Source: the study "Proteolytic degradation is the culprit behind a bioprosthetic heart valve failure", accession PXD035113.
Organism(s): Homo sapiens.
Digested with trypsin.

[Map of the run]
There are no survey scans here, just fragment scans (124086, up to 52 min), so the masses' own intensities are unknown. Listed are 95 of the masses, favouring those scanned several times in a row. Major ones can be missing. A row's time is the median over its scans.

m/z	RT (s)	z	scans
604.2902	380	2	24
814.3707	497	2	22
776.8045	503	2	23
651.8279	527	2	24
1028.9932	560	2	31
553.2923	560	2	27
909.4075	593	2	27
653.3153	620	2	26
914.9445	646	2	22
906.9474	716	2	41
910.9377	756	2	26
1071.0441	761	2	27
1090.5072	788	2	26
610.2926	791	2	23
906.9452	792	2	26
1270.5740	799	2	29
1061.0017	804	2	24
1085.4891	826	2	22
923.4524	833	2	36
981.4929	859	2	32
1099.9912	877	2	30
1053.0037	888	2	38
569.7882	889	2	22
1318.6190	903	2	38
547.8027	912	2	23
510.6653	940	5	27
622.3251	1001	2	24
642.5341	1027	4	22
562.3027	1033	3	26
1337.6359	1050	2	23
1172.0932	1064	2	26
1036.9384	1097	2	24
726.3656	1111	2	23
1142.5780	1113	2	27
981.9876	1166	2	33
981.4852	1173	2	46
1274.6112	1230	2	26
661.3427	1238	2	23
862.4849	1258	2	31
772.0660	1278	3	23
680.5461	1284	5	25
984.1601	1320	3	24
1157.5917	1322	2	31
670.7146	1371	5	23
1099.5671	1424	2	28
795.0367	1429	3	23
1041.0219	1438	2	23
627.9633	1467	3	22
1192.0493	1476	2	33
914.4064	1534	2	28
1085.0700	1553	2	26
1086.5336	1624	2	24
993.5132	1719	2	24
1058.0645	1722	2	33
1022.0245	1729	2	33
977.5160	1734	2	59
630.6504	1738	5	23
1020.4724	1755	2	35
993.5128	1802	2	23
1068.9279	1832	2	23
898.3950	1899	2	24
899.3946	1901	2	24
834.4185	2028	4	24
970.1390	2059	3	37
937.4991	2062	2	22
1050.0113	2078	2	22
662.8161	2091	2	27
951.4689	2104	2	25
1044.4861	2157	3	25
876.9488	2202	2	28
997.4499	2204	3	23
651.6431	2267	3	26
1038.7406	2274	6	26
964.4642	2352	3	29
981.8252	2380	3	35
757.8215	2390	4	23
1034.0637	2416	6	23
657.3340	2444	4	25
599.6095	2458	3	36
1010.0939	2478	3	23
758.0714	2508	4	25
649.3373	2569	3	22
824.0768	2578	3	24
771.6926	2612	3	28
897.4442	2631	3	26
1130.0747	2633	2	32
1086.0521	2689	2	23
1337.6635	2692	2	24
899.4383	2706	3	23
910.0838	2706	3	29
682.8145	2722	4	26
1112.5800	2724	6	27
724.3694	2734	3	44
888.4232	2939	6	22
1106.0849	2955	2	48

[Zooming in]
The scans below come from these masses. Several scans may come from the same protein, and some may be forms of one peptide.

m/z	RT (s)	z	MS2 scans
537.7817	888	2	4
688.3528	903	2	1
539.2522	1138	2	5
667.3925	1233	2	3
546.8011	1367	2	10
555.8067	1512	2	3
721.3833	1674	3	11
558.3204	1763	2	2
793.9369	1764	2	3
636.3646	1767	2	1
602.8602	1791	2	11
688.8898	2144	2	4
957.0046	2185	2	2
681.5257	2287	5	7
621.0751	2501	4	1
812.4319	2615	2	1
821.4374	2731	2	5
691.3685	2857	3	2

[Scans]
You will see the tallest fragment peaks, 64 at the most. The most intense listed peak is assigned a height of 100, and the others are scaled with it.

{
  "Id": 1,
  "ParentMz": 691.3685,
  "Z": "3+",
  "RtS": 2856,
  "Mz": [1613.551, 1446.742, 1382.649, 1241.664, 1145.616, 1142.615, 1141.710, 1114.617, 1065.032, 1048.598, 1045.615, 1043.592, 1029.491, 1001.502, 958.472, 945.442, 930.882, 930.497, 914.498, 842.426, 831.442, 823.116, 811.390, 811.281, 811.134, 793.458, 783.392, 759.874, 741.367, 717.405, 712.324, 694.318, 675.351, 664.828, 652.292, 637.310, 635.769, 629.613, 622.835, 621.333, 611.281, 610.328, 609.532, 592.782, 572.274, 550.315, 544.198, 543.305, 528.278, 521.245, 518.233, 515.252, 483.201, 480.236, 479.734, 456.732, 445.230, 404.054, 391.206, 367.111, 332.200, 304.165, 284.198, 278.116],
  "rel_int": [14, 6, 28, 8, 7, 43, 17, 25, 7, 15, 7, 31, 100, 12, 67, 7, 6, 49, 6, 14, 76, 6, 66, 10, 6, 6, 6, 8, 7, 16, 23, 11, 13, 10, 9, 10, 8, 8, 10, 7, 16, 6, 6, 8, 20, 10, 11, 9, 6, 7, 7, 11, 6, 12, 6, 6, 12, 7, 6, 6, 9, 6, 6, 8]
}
Labelled peaks: 717.41 is y(5); 831.44 is y(6) +N; 930.50 is y(7) +V; 1043.59 is y(8) +L; 1114.62 is y(9) +A; 611.28 is b(5); 712.32 is b(6) +T; 811.39 is b(7) +V; 958.47 is b(8) +F; 479.73 is b(8) 2+; 1029.49 is b(9) +A; 515.25 is b(9) 2+; 1241.66 is b(11) +LV; 621.33 is b(11) 2+; 759.87 is b(13) 2+ +NY; 622.84 is y(10)-NH3 2+; 694.32 is b(6)-H2O; 1001.50 is a(9); 284.20 is internal ALV
Suggested sequence: [Glu->pyro-Glu]-ELDRDTVFALVNYIFFK
Estimated confidence: medium
Alternatives: none found
From: Alpha-1-antitrypsin (SERPINA1, P01009), if the peptide is right

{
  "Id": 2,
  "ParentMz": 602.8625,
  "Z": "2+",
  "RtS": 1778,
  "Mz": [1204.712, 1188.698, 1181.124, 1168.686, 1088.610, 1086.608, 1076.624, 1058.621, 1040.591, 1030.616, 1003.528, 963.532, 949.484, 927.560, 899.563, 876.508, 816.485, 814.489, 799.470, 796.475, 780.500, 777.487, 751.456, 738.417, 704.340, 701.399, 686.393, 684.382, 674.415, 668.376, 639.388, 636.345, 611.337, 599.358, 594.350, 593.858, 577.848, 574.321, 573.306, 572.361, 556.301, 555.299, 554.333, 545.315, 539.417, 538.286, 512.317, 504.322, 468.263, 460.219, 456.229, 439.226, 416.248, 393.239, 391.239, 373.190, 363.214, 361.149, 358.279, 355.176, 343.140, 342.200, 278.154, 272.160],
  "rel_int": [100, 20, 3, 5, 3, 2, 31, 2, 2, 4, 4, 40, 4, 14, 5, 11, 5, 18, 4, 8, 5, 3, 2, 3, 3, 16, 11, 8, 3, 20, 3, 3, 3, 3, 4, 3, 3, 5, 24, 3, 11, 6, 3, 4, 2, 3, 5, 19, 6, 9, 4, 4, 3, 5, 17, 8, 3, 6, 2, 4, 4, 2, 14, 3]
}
Labelled peaks: 278.15 is y(2) +MK; 391.24 is y(3) +L; 504.32 is y(4) +L; 876.51 is y(7) +SWV; 963.53 is y(8) +S; 1076.62 is y(9) +L; 416.25 is b(4); 701.40 is b(6) +WV; 814.49 is b(7) +L; 927.56 is b(8) +L; 1058.62 is b(9) +M; 684.38 is b(6)-NH3; 342.20 is b(6)-H2O 2+; 796.48 is b(7)-H2O; 1040.59 is b(9)-H2O; 1030.62 is a(9); 593.86 is parent-H2O 2+; 594.35 is parent-NH3 2+; 1204.71 is parent; 343.14 is internal SSW-H2O; 355.18 is internal SWV-H2O; 361.15 is internal SSW; 373.19 is internal SWV; 460.22 is internal SSWV
Suggested sequence: KLSSWVLLMK
Estimated confidence: high
Alternatives: none found
From: Alpha-1-antitrypsin (SERPINA1, P01009)

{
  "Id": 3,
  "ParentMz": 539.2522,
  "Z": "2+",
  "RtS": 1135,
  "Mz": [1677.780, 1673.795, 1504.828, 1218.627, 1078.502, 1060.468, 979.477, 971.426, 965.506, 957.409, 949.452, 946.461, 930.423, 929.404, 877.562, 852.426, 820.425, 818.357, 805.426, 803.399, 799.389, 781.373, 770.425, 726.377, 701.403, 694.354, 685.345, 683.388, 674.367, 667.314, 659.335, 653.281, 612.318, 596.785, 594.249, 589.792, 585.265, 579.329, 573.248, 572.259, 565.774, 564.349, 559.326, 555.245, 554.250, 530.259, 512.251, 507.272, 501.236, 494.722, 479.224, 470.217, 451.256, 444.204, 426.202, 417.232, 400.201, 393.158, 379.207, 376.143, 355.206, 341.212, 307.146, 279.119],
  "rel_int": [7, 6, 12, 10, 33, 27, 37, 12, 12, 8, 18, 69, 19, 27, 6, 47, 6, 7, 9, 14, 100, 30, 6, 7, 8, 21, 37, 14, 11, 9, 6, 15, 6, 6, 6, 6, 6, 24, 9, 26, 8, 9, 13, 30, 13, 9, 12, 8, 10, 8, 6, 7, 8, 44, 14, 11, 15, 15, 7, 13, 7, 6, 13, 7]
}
Labelled peaks: 307.15 is y(2) +C[Carbamidomethyl]K; 444.20 is y(3) +H; 572.26 is y(4) +Q; 685.35 is y(5) +I; 799.39 is y(6) +N; 400.20 is y(6) 2+; 946.46 is y(7) +F; 279.12 is b(2) +MF; 393.16 is b(3) +N; 554.25 is y(4)-H2O; 555.25 is y(4)-NH3; 379.21 is internal IQH
Suggested sequence: MFNIQHC[Carbamidomethyl]K
Estimated confidence: high
Alternatives: none found
From: Alpha-1-antitrypsin (SERPINA1, P01009)

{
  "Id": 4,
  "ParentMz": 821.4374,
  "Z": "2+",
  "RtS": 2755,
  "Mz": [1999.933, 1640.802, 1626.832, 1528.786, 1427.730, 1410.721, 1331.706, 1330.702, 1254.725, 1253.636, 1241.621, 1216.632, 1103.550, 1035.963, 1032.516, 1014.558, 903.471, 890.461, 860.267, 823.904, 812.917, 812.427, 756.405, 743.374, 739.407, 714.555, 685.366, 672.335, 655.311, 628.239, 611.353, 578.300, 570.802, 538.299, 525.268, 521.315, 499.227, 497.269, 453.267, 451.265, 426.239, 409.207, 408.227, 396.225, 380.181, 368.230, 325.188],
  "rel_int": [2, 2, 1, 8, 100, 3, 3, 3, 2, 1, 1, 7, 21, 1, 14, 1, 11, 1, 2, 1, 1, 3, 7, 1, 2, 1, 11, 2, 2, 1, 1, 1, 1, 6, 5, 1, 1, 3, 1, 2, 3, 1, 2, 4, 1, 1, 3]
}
Labelled peaks: 451.27 is y(3) +LYR; 538.30 is y(4) +S; 685.37 is y(5) +F; 756.41 is y(6) +A; 903.47 is y(7) +F; 1032.52 is y(8) +E; 1103.55 is y(9) +A; 1216.63 is y(10) +L; 1330.70 is y(11) +N; 1427.73 is y(12) +P; 1528.79 is y(13) +T; 426.24 is b(4); 739.41 is b(7) +LAE; 1410.72 is y(12)-NH3; 408.23 is b(4)-H2O; 409.21 is b(4)-NH3; 521.32 is b(5)-H2O; 812.43 is parent-H2O 2+; 812.92 is parent-NH3 2+; 325.19 is internal PNL; 396.23 is internal PNLA; 525.27 is internal PNLAE; 672.34 is internal PNLAEF; 1331.71 is y(11) iso1
Suggested sequence: ITPNLAEFAFSLYR
Estimated confidence: high
Alternatives: none found
From: Alpha-1-antitrypsin (SERPINA1, P01009)

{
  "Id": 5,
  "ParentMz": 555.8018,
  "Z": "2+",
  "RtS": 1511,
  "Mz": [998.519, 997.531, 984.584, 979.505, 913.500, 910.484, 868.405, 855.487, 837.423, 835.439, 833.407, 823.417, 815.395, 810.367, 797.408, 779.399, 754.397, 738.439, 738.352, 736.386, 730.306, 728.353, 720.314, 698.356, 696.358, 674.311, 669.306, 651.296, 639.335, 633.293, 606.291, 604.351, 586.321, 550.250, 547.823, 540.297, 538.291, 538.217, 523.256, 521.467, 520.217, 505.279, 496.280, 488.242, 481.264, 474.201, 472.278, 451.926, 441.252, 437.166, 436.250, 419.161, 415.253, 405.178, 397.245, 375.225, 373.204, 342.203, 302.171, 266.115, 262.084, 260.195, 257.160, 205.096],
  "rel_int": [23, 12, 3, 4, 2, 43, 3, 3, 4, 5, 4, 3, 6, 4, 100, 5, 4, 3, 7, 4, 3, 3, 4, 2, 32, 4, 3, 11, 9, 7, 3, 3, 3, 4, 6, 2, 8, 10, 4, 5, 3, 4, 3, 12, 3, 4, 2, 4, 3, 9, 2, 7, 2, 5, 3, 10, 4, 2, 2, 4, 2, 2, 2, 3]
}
Labelled peaks: 260.20 is y(2) +LK; 375.23 is y(3) +D; 538.29 is y(4) +Y; 639.34 is y(5) +T; 696.36 is y(6) +G; 797.41 is y(7) +T; 910.48 is y(8) +I; 997.53 is y(9) +S; 415.25 is b(4); 472.28 is b(5) +G; 736.39 is b(7) +TY; 779.40 is y(7)-H2O; 979.51 is y(9)-H2O; 397.25 is b(4)-H2O; 833.41 is b(8)-H2O; 302.17 is internal SIT; 437.17 is internal GTYD
Suggested sequence: LSITGTYDLK
Estimated confidence: fairly high
Alternatives: none found
From: Alpha-1-antitrypsin (SERPINA1, P01009)

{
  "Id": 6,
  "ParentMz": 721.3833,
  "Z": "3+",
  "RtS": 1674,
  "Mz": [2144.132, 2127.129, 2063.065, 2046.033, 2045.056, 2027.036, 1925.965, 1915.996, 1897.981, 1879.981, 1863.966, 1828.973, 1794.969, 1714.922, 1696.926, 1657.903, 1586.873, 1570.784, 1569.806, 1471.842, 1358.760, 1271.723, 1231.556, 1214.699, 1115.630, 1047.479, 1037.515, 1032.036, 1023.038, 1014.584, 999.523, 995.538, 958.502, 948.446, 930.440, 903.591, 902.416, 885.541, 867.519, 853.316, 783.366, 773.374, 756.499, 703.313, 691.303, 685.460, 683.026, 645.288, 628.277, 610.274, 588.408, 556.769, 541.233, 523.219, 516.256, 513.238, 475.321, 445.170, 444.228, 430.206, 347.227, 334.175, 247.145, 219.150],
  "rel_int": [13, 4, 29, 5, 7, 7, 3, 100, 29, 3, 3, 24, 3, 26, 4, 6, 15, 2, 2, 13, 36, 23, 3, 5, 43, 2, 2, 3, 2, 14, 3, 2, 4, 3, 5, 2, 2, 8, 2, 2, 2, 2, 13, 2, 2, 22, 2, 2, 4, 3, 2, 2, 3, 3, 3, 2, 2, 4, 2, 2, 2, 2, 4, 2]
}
Labelled peaks: 347.23 is y(3) +LSK; 475.32 is y(4) +K; 588.41 is y(5) +L; 685.46 is y(6) +P; 756.50 is y(7) +A; 885.54 is y(8) +E; 1014.58 is y(9) +E; 1115.63 is y(10) +T; 1214.70 is y(11) +V; 1271.72 is y(12) +G; 1358.76 is y(13) +S; 1471.84 is y(14) +L; 1586.87 is y(15) +D; 1657.90 is y(16) +A; 1714.92 is y(17) +G; 1828.97 is y(18) +N; 1916.00 is y(19) +S; 958.50 is y(19) 2+; 2063.07 is y(20) +F; 1032.04 is y(20) 2+; 247.15 is b(2) +VF; 334.18 is b(3) +S; 691.30 is b(7); 948.45 is b(10) +LSG; 1696.93 is y(17)-H2O; 1897.98 is y(19)-H2O; 2045.06 is y(20)-H2O; 2046.03 is y(20)-NH3; 1023.04 is y(20)-H2O 2+; 430.21 is b(4)-H2O; 930.44 is b(10)-H2O; 219.15 is a(2)
Suggested sequence: VFSNGADLSGVTEEAPLKLSK
Estimated confidence: high
Alternatives: none found
From: Alpha-1-antitrypsin (SERPINA1, P01009)

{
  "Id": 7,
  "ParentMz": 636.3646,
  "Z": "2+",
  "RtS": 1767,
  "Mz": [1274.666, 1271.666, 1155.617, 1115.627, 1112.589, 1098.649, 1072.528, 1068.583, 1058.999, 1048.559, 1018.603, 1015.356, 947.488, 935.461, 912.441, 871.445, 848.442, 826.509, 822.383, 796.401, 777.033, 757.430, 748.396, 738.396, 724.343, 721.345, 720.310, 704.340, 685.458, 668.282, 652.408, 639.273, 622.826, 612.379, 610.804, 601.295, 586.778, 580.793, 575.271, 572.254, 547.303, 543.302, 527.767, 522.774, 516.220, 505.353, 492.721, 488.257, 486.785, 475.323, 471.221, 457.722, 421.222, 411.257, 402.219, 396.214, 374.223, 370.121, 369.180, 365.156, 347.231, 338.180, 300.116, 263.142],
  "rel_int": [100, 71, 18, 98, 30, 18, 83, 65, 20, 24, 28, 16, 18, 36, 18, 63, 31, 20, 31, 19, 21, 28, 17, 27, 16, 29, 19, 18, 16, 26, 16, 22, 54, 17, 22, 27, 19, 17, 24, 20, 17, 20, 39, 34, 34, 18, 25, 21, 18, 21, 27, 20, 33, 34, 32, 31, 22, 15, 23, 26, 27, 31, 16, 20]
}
Compared with scan 6, this peptide measures about 890.41 Da lighter. Recurring here: scan 6's y(3), y(4), y(6) and y(10).
Labelled peaks: 347.23 is y(3) +LSK; 475.32 is y(4) +K; 685.46 is y(6) +PL; 1115.63 is y(10); 369.18 is b(4)-H2O
Suggested sequence: GVTEEAPLKLSK
Estimated confidence: medium
Alternatives: none found
From: Alpha-1-antitrypsin (SERPINA1, P01009), if the peptide is right

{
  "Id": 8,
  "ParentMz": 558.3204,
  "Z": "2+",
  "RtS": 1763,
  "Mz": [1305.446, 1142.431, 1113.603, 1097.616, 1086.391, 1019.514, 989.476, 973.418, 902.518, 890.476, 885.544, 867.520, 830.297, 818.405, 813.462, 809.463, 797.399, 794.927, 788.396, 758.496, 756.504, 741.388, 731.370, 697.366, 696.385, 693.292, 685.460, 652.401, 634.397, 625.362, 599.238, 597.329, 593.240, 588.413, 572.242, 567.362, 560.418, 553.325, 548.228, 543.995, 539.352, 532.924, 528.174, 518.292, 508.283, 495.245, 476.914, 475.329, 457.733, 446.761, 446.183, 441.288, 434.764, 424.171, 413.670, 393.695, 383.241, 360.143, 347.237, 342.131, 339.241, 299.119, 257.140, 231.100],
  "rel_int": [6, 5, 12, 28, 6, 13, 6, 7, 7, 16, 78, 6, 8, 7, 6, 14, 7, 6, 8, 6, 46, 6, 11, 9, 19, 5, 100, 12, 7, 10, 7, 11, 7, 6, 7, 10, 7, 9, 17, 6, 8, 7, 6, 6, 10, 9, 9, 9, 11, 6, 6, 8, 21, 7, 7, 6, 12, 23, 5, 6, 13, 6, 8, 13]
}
Relative to scan 6, the neutral mass is about 1046.50 Da lighter. Recurring here: that scan's y(4), y(5), y(6), y(7) and y(8).
Labelled peaks: 347.24 is y(3) +LSK; 475.33 is y(4) +K; 588.41 is y(5) +L; 685.46 is y(6) +P; 756.50 is y(7) +A; 885.54 is y(8) +E; 231.10 is b(2) +TE; 360.14 is b(3) +E; 434.76 is y(8)-NH3 2+; 342.13 is b(3)-H2O; 339.24 is internal PLK
Suggested sequence: TEEAPLKLSK
Estimated confidence: high
Alternatives: none found
From: Alpha-1-antitrypsin (SERPINA1, P01009)

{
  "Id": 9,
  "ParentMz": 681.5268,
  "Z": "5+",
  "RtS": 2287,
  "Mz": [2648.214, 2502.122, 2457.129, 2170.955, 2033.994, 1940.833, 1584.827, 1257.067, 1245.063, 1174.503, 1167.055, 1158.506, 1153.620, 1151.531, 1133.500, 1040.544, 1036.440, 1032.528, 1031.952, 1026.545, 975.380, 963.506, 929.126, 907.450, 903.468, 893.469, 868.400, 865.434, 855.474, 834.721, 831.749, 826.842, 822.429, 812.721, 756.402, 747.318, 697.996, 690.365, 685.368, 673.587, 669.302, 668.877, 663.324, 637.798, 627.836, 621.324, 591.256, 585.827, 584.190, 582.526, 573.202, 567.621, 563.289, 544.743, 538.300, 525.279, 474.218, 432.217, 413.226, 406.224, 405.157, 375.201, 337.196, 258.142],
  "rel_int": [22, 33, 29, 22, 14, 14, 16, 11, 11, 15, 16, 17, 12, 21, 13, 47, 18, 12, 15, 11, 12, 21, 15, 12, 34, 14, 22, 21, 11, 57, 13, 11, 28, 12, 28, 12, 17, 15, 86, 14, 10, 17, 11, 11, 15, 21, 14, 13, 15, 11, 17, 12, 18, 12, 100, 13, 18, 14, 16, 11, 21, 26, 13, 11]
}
Labelled peaks: 538.30 is y(4); 685.37 is y(5) +F; 756.40 is y(6) +A; 903.47 is y(7) +F; 1032.53 is y(8) +E; 405.16 is b(4); 2648.21 is b(23); 2170.96 is b(19)-NH3
Suggested sequence: TDTSHHDQDHPTFNKITPN[Deamidated]LAEFAFSLYR
Estimated confidence: very low
Alternatives: TDTSHHDQDHPTFN[Deamidated]KITPNLAEFAFSLYR (very low); TDTSHHDQDHPTFNKITPNLAEFAFSLYR via the M+1 peak (very low); TDTSHHDQ[Deamidated]DHPTFNKITPNLAEFAFSLYR (very low)
From: Alpha-1-antitrypsin (SERPINA1, P01009), if the peptide is right

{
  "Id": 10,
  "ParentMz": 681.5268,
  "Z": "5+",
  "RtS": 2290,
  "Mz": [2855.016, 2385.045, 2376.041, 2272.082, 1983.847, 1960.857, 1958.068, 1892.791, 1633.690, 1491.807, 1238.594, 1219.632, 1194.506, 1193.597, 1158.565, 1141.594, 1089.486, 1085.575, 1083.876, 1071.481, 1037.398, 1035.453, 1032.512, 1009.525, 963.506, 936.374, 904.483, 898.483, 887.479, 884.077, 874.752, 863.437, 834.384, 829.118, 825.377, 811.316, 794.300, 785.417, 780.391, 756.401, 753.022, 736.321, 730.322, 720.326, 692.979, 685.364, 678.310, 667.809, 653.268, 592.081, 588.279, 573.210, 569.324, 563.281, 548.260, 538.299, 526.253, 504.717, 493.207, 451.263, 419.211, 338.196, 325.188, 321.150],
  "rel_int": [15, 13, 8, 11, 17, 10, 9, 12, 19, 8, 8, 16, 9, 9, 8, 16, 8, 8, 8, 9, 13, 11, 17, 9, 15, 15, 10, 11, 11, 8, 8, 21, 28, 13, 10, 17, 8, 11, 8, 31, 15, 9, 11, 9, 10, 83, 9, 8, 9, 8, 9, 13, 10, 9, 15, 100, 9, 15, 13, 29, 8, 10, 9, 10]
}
Labelled peaks: 451.26 is y(3) +LYR; 538.30 is y(4) +S; 685.36 is y(5) +F; 756.40 is y(6) +A; 1032.51 is y(8) +EF; 794.30 is b(7); 1037.40 is b(9) +QD; 1633.69 is b(14); 834.38 is b(22) 3+; 321.15 is y(2)-NH3; 526.25 is internal PN[Deamidated]LAE
Suggested sequence: TDTSHHDQDHPTFNKITPN[Deamidated]LAEFAFSLYR
Estimated confidence: very low
Alternatives: TDTSHHDQDHPTFN[Deamidated]KITPNLAEFAFSLYR (very low); TDTSHHDQDHPTFNKITPNLAEFAFSLYR via the M+1 peak (very low)
From: Alpha-1-antitrypsin (SERPINA1, P01009), if the peptide is right

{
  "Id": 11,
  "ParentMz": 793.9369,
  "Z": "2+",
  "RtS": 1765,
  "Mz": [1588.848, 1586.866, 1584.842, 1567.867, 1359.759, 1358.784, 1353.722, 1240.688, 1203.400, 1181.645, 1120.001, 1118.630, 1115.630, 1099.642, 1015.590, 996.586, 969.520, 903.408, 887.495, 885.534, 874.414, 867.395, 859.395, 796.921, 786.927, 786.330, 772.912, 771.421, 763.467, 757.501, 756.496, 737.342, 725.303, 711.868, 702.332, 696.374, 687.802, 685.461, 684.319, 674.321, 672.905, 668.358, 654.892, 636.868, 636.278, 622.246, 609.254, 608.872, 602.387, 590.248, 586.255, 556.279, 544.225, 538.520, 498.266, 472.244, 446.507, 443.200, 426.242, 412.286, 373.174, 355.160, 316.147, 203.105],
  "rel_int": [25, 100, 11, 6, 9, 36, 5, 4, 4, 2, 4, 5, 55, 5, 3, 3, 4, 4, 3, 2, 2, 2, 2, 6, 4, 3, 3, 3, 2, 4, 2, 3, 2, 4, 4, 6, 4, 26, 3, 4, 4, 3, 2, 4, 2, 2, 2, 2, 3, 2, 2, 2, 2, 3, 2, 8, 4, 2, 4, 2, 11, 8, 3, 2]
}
Relative to scan 8, the neutral mass is about 471.23 Da heavier. The peaks in common include that scan's y(6), y(7) and y(8). Shifted by that mass: that scan's b(2) to 702.33 (b(7) here).
Labelled peaks: 685.46 is y(6); 756.50 is y(7) +A; 885.53 is y(8) +E; 1115.63 is y(10) +TE; 316.15 is b(3) +DLS; 373.17 is b(4) +G; 472.24 is b(5) +V; 702.33 is b(7) +TE; 1353.72 is b(13); 996.59 is y(9)-H2O; 355.16 is b(4)-H2O; 684.32 is b(7)-H2O; 668.36 is b(13)-H2O 2+; 711.87 is b(14)-H2O 2+; 1586.87 is parent
Suggested sequence: DLSGVTEEAPLKLSK
Estimated confidence: high
Alternatives: none found
From: Alpha-1-antitrypsin (SERPINA1, P01009)

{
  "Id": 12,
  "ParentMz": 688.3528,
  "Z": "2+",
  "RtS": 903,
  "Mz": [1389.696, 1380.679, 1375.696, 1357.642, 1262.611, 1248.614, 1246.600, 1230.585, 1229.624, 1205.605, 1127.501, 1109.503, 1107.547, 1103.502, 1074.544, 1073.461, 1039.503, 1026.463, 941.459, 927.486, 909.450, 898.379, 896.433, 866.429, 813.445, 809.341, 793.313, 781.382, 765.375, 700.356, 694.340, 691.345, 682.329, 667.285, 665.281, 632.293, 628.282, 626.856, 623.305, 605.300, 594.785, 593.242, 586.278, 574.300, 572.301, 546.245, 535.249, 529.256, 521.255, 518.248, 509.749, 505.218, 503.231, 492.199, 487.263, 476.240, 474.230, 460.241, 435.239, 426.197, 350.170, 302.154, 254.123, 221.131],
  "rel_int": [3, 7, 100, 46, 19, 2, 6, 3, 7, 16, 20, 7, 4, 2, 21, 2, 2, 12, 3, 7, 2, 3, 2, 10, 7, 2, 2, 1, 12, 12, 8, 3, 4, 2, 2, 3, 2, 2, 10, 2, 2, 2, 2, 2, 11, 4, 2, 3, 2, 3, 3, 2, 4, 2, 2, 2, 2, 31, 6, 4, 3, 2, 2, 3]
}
Labelled peaks: 435.24 is y(3) +C[Carbamidomethyl]KK; 572.30 is y(4) +H; 700.36 is y(5) +Q; 813.45 is y(6) +I; 927.49 is y(7) +N; 1074.54 is y(8) +F; 1205.61 is y(9) +M; 1262.61 is y(10) +G; 302.15 is b(3) +LGM; 941.46 is b(8); 529.26 is y(8)-NH3 2+; 594.79 is y(9)-NH3 2+; 623.31 is y(10)-NH3 2+; 546.25 is b(5)-NH3; 1375.70 is parent
Suggested sequence: LGMFNIQHC[Carbamidomethyl]KK
Estimated confidence: high
Alternatives: none found
From: Alpha-1-antitrypsin (SERPINA1, P01009)
Another precursor seems to contribute: TFTC[Carbamidomethyl]TAAYPESK (2+, m/z 688.31): 350.17 is b(3); 460.24 is y(4); 694.34 is y(6); 765.38 is y(7); 866.43 is y(8); 1026.46 is y(9); 1127.50 is y(10)

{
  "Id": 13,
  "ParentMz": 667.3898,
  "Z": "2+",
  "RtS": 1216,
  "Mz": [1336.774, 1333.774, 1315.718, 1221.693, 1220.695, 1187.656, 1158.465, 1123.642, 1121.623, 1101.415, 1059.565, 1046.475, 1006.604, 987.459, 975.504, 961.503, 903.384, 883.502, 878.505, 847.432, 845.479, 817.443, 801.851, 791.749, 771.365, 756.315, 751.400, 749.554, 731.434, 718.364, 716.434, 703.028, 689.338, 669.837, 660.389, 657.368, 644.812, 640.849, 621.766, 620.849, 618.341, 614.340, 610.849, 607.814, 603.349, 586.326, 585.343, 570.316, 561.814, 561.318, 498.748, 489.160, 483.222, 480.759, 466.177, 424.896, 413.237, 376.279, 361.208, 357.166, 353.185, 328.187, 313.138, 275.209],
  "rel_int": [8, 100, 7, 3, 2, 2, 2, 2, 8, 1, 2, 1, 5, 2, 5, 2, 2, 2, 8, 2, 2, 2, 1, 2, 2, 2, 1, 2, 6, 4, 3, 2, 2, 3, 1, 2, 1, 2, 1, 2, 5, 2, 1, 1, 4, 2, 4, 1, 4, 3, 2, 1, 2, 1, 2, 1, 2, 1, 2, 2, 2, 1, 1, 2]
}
Labelled peaks: 275.21 is y(2) +KK; 618.34 is y(5) +EDV; 731.43 is y(6) +L; 878.51 is y(7) +F; 1006.60 is y(8) +K; 1121.62 is y(9) +D; 561.32 is y(9) 2+; 1220.70 is y(10) +V; 610.85 is y(10) 2+; 328.19 is b(3) +LVD; 603.35 is b(5) +KF; 716.43 is b(6) +L; 845.48 is b(7) +E; 480.76 is b(8) 2+ +D; 1059.57 is b(9) +V; 1187.66 is b(10) +K; 585.34 is b(5)-H2O; 586.33 is b(5)-NH3; 1333.77 is parent; 1221.69 is y(10) iso1
Suggested sequence: LVDKFLEDVKK
Estimated confidence: high
Alternatives: none found
From: Alpha-1-antitrypsin (SERPINA1, P01009)

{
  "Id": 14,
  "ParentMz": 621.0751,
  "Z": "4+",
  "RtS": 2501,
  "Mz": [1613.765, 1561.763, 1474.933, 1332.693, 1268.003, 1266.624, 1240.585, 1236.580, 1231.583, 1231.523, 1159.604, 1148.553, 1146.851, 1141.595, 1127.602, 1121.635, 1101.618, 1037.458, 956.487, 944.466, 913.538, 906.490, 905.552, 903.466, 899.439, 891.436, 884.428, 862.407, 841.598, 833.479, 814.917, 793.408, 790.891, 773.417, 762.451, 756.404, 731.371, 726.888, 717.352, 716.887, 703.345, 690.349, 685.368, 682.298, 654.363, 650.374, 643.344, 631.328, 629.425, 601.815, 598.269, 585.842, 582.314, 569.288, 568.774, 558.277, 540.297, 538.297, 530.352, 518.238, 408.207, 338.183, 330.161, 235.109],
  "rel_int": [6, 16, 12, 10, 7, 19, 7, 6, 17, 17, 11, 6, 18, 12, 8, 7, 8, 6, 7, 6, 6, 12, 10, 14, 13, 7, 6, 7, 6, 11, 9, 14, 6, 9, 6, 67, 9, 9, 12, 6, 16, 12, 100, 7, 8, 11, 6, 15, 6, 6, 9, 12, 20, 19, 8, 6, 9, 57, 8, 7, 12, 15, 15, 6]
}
Against scan 4, this peptide measures about 839.41 Da heavier. Recurring here: that scan's y(4), y(5), y(6) and y(7).
Labelled peaks: 338.18 is y(2) +YR; 538.30 is y(4) +SL; 685.37 is y(5) +F; 756.40 is y(6) +A; 903.47 is y(7) +F; 598.27 is b(5); 1561.76 is b(14)-NH3
Suggested sequence: DHPTFNKITPNLAEFAFSLYR
Estimated confidence: fairly high
Alternatives: none found
From: Alpha-1-antitrypsin (SERPINA1, P01009)

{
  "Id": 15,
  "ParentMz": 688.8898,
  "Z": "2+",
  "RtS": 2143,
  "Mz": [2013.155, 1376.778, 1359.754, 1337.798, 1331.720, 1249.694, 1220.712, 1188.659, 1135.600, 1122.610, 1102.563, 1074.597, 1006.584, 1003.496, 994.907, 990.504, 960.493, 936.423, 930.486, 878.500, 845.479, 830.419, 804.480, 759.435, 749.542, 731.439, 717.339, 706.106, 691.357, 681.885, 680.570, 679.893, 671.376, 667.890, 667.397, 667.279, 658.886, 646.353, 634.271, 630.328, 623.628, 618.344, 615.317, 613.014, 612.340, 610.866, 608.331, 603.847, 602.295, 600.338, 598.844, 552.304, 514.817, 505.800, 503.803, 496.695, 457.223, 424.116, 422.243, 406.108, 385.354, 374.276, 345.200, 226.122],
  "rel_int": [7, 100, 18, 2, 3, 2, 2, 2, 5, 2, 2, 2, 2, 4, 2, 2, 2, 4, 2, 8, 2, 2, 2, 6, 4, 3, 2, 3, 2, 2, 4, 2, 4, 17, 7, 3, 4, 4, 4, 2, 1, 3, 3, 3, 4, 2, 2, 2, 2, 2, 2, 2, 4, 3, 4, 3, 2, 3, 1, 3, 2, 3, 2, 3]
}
Labelled peaks: 374.28 is y(3) +VKK; 618.34 is y(5) +ED; 731.44 is y(6) +L; 878.50 is y(7) +F; 1006.58 is y(8) +K; 503.80 is y(8) 2+; 1220.71 is y(10) +VD; 646.35 is b(5); 759.44 is b(6) +L; 1003.50 is b(8) +ED; 1102.56 is b(9) +V; 600.34 is y(5)-H2O; 552.30 is y(9)-H2O 2+; 679.89 is parent-H2O 2+; 1376.78 is parent
Suggested sequence: [Carbamyl]-LVDKFLEDVKK
Estimated confidence: low
Alternatives: none found
From: Alpha-1-antitrypsin (SERPINA1, P01009), if the peptide is right

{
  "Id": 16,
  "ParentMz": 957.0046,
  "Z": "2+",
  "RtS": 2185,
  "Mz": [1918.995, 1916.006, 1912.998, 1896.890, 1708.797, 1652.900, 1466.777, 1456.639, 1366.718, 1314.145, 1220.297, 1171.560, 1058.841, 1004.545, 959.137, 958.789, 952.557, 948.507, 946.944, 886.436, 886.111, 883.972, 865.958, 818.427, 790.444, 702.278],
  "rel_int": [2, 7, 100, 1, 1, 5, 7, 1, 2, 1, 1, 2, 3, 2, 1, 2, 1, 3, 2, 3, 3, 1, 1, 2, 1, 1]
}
Labelled peaks: no assignments
Suggested sequence: not identified

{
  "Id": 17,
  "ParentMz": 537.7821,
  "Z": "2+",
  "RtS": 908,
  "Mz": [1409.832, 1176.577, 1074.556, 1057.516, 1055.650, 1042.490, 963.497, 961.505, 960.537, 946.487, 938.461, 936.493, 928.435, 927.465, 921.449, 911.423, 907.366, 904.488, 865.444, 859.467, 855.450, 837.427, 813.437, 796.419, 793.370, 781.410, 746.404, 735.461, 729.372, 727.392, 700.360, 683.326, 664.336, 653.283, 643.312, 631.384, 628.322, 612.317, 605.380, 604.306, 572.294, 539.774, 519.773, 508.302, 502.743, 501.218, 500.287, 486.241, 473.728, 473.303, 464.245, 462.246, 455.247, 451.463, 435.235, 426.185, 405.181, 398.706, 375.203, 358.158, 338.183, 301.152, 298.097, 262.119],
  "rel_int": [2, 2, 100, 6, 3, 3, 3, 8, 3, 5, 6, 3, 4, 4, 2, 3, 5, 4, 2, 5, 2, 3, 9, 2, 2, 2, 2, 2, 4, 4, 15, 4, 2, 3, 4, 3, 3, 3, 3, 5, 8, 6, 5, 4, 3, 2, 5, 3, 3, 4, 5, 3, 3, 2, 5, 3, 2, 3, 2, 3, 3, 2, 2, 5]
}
Relative to scan 12, this peptide measures about 301.14 Da lighter. Recurring here: that scan's y(3), y(4), y(5), y(6) and y(7).
Labelled peaks: 435.24 is y(3) +C[Carbamidomethyl]KK; 572.29 is y(4) +H; 700.36 is y(5) +Q; 813.44 is y(6) +I; 927.47 is y(7) +N; 464.25 is y(7) 2+; 262.12 is b(2) +FN; 375.20 is b(3) +I; 928.44 is b(7); 683.33 is y(5)-NH3; 796.42 is y(6)-NH3; 398.71 is y(6)-NH3 2+; 486.24 is b(4)-NH3; 911.42 is b(7)-NH3
Suggested sequence: FNIQHC[Carbamidomethyl]KK
Estimated confidence: high
Alternatives: none found
From: Alpha-1-antitrypsin (SERPINA1, P01009)

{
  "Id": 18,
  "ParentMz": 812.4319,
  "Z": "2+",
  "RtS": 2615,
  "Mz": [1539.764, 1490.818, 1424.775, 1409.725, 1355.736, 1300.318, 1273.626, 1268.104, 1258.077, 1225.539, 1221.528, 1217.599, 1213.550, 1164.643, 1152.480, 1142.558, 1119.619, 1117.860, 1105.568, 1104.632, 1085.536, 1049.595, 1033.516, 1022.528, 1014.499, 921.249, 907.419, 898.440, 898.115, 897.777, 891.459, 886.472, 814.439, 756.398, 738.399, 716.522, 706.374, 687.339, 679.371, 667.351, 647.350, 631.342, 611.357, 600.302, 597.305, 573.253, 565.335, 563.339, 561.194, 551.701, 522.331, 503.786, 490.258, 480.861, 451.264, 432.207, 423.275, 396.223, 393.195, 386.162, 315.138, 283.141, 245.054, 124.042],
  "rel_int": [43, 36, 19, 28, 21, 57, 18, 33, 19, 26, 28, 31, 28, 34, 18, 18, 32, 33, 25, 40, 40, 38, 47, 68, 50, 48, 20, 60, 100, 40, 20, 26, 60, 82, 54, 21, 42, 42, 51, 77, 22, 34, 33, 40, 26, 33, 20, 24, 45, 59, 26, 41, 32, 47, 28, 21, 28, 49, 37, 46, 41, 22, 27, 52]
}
Labelled peaks: 451.26 is y(3) +LYR; 667.35 is y(5) +FS[Dehydrated]; 738.40 is y(6) +A; 1014.50 is y(8) +EF; 1085.54 is y(9) +A; 1409.73 is y(12) +PNL; 886.47 is b(8)
Suggested sequence: ITPNLAEFAFS[Dehydrated]LYR
Estimated confidence: very low
Alternatives: none found
From: Alpha-1-antitrypsin (SERPINA1, P01009), if the peptide is right

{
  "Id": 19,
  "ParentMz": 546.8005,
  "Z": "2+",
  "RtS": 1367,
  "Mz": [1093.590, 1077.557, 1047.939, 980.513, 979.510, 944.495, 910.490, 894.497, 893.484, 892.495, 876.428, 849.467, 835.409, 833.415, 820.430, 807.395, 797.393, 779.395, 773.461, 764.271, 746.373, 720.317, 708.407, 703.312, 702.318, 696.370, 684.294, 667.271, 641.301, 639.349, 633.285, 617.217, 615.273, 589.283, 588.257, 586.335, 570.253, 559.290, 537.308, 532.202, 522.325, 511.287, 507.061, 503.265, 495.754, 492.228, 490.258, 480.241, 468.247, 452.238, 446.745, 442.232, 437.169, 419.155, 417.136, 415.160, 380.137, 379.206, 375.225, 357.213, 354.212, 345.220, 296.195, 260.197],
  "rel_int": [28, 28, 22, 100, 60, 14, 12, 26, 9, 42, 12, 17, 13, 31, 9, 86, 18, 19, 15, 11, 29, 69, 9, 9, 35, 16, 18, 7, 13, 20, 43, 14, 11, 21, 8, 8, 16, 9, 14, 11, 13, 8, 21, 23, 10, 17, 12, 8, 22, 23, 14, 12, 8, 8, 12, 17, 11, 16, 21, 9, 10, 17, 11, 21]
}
Labelled peaks: no assignments
Suggested sequence: unassigned

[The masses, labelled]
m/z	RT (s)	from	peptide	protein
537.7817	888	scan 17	FNIQHC[Carbamidomethyl]KK	SERPINA1
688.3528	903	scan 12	LGMFNIQHC[Carbamidomethyl]KK	SERPINA1
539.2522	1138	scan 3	MFNIQHC[Carbamidomethyl]K	SERPINA1
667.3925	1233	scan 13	LVDKFLEDVKK	SERPINA1
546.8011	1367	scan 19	unknown	-
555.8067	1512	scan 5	LSITGTYDLK	SERPINA1
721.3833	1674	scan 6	VFSNGADLSGVTEEAPLKLSK	SERPINA1
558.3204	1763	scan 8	TEEAPLKLSK	SERPINA1
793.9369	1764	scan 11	DLSGVTEEAPLKLSK	SERPINA1
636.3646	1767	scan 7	GVTEEAPLKLSK (uncertain)	SERPINA1, if the peptide is right
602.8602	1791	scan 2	KLSSWVLLMK	SERPINA1
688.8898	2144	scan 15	[Carbamyl]-LVDKFLEDVKK (only a guess)	SERPINA1, if the peptide is right
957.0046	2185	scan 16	unknown	-
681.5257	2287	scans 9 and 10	TDTSHHDQDHPTFNKITPN[Deamidated]LAEFAFSLYR (only a guess)	SERPINA1, if the peptide is right
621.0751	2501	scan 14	DHPTFNKITPNLAEFAFSLYR	SERPINA1
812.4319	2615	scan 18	ITPNLAEFAFS[Dehydrated]LYR (only a guess)	SERPINA1, if the peptide is right
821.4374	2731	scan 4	ITPNLAEFAFSLYR	SERPINA1
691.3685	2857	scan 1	[Glu->pyro-Glu]-ELDRDTVFALVNYIFFK (uncertain)	SERPINA1, if the peptide is right

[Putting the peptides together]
- Scans 2, 3, 4, 5, 6, 8, 11, 12, 13, 14 and 17: 11 peptides of Alpha-1-antitrypsin (SERPINA1, P01009). These scans cover residues 43-63, 150-160, 248-267, 315-324 and 335-355 of its 418 residues. Scans 1, 7, 9, 10, 15 and 18 may belong here too.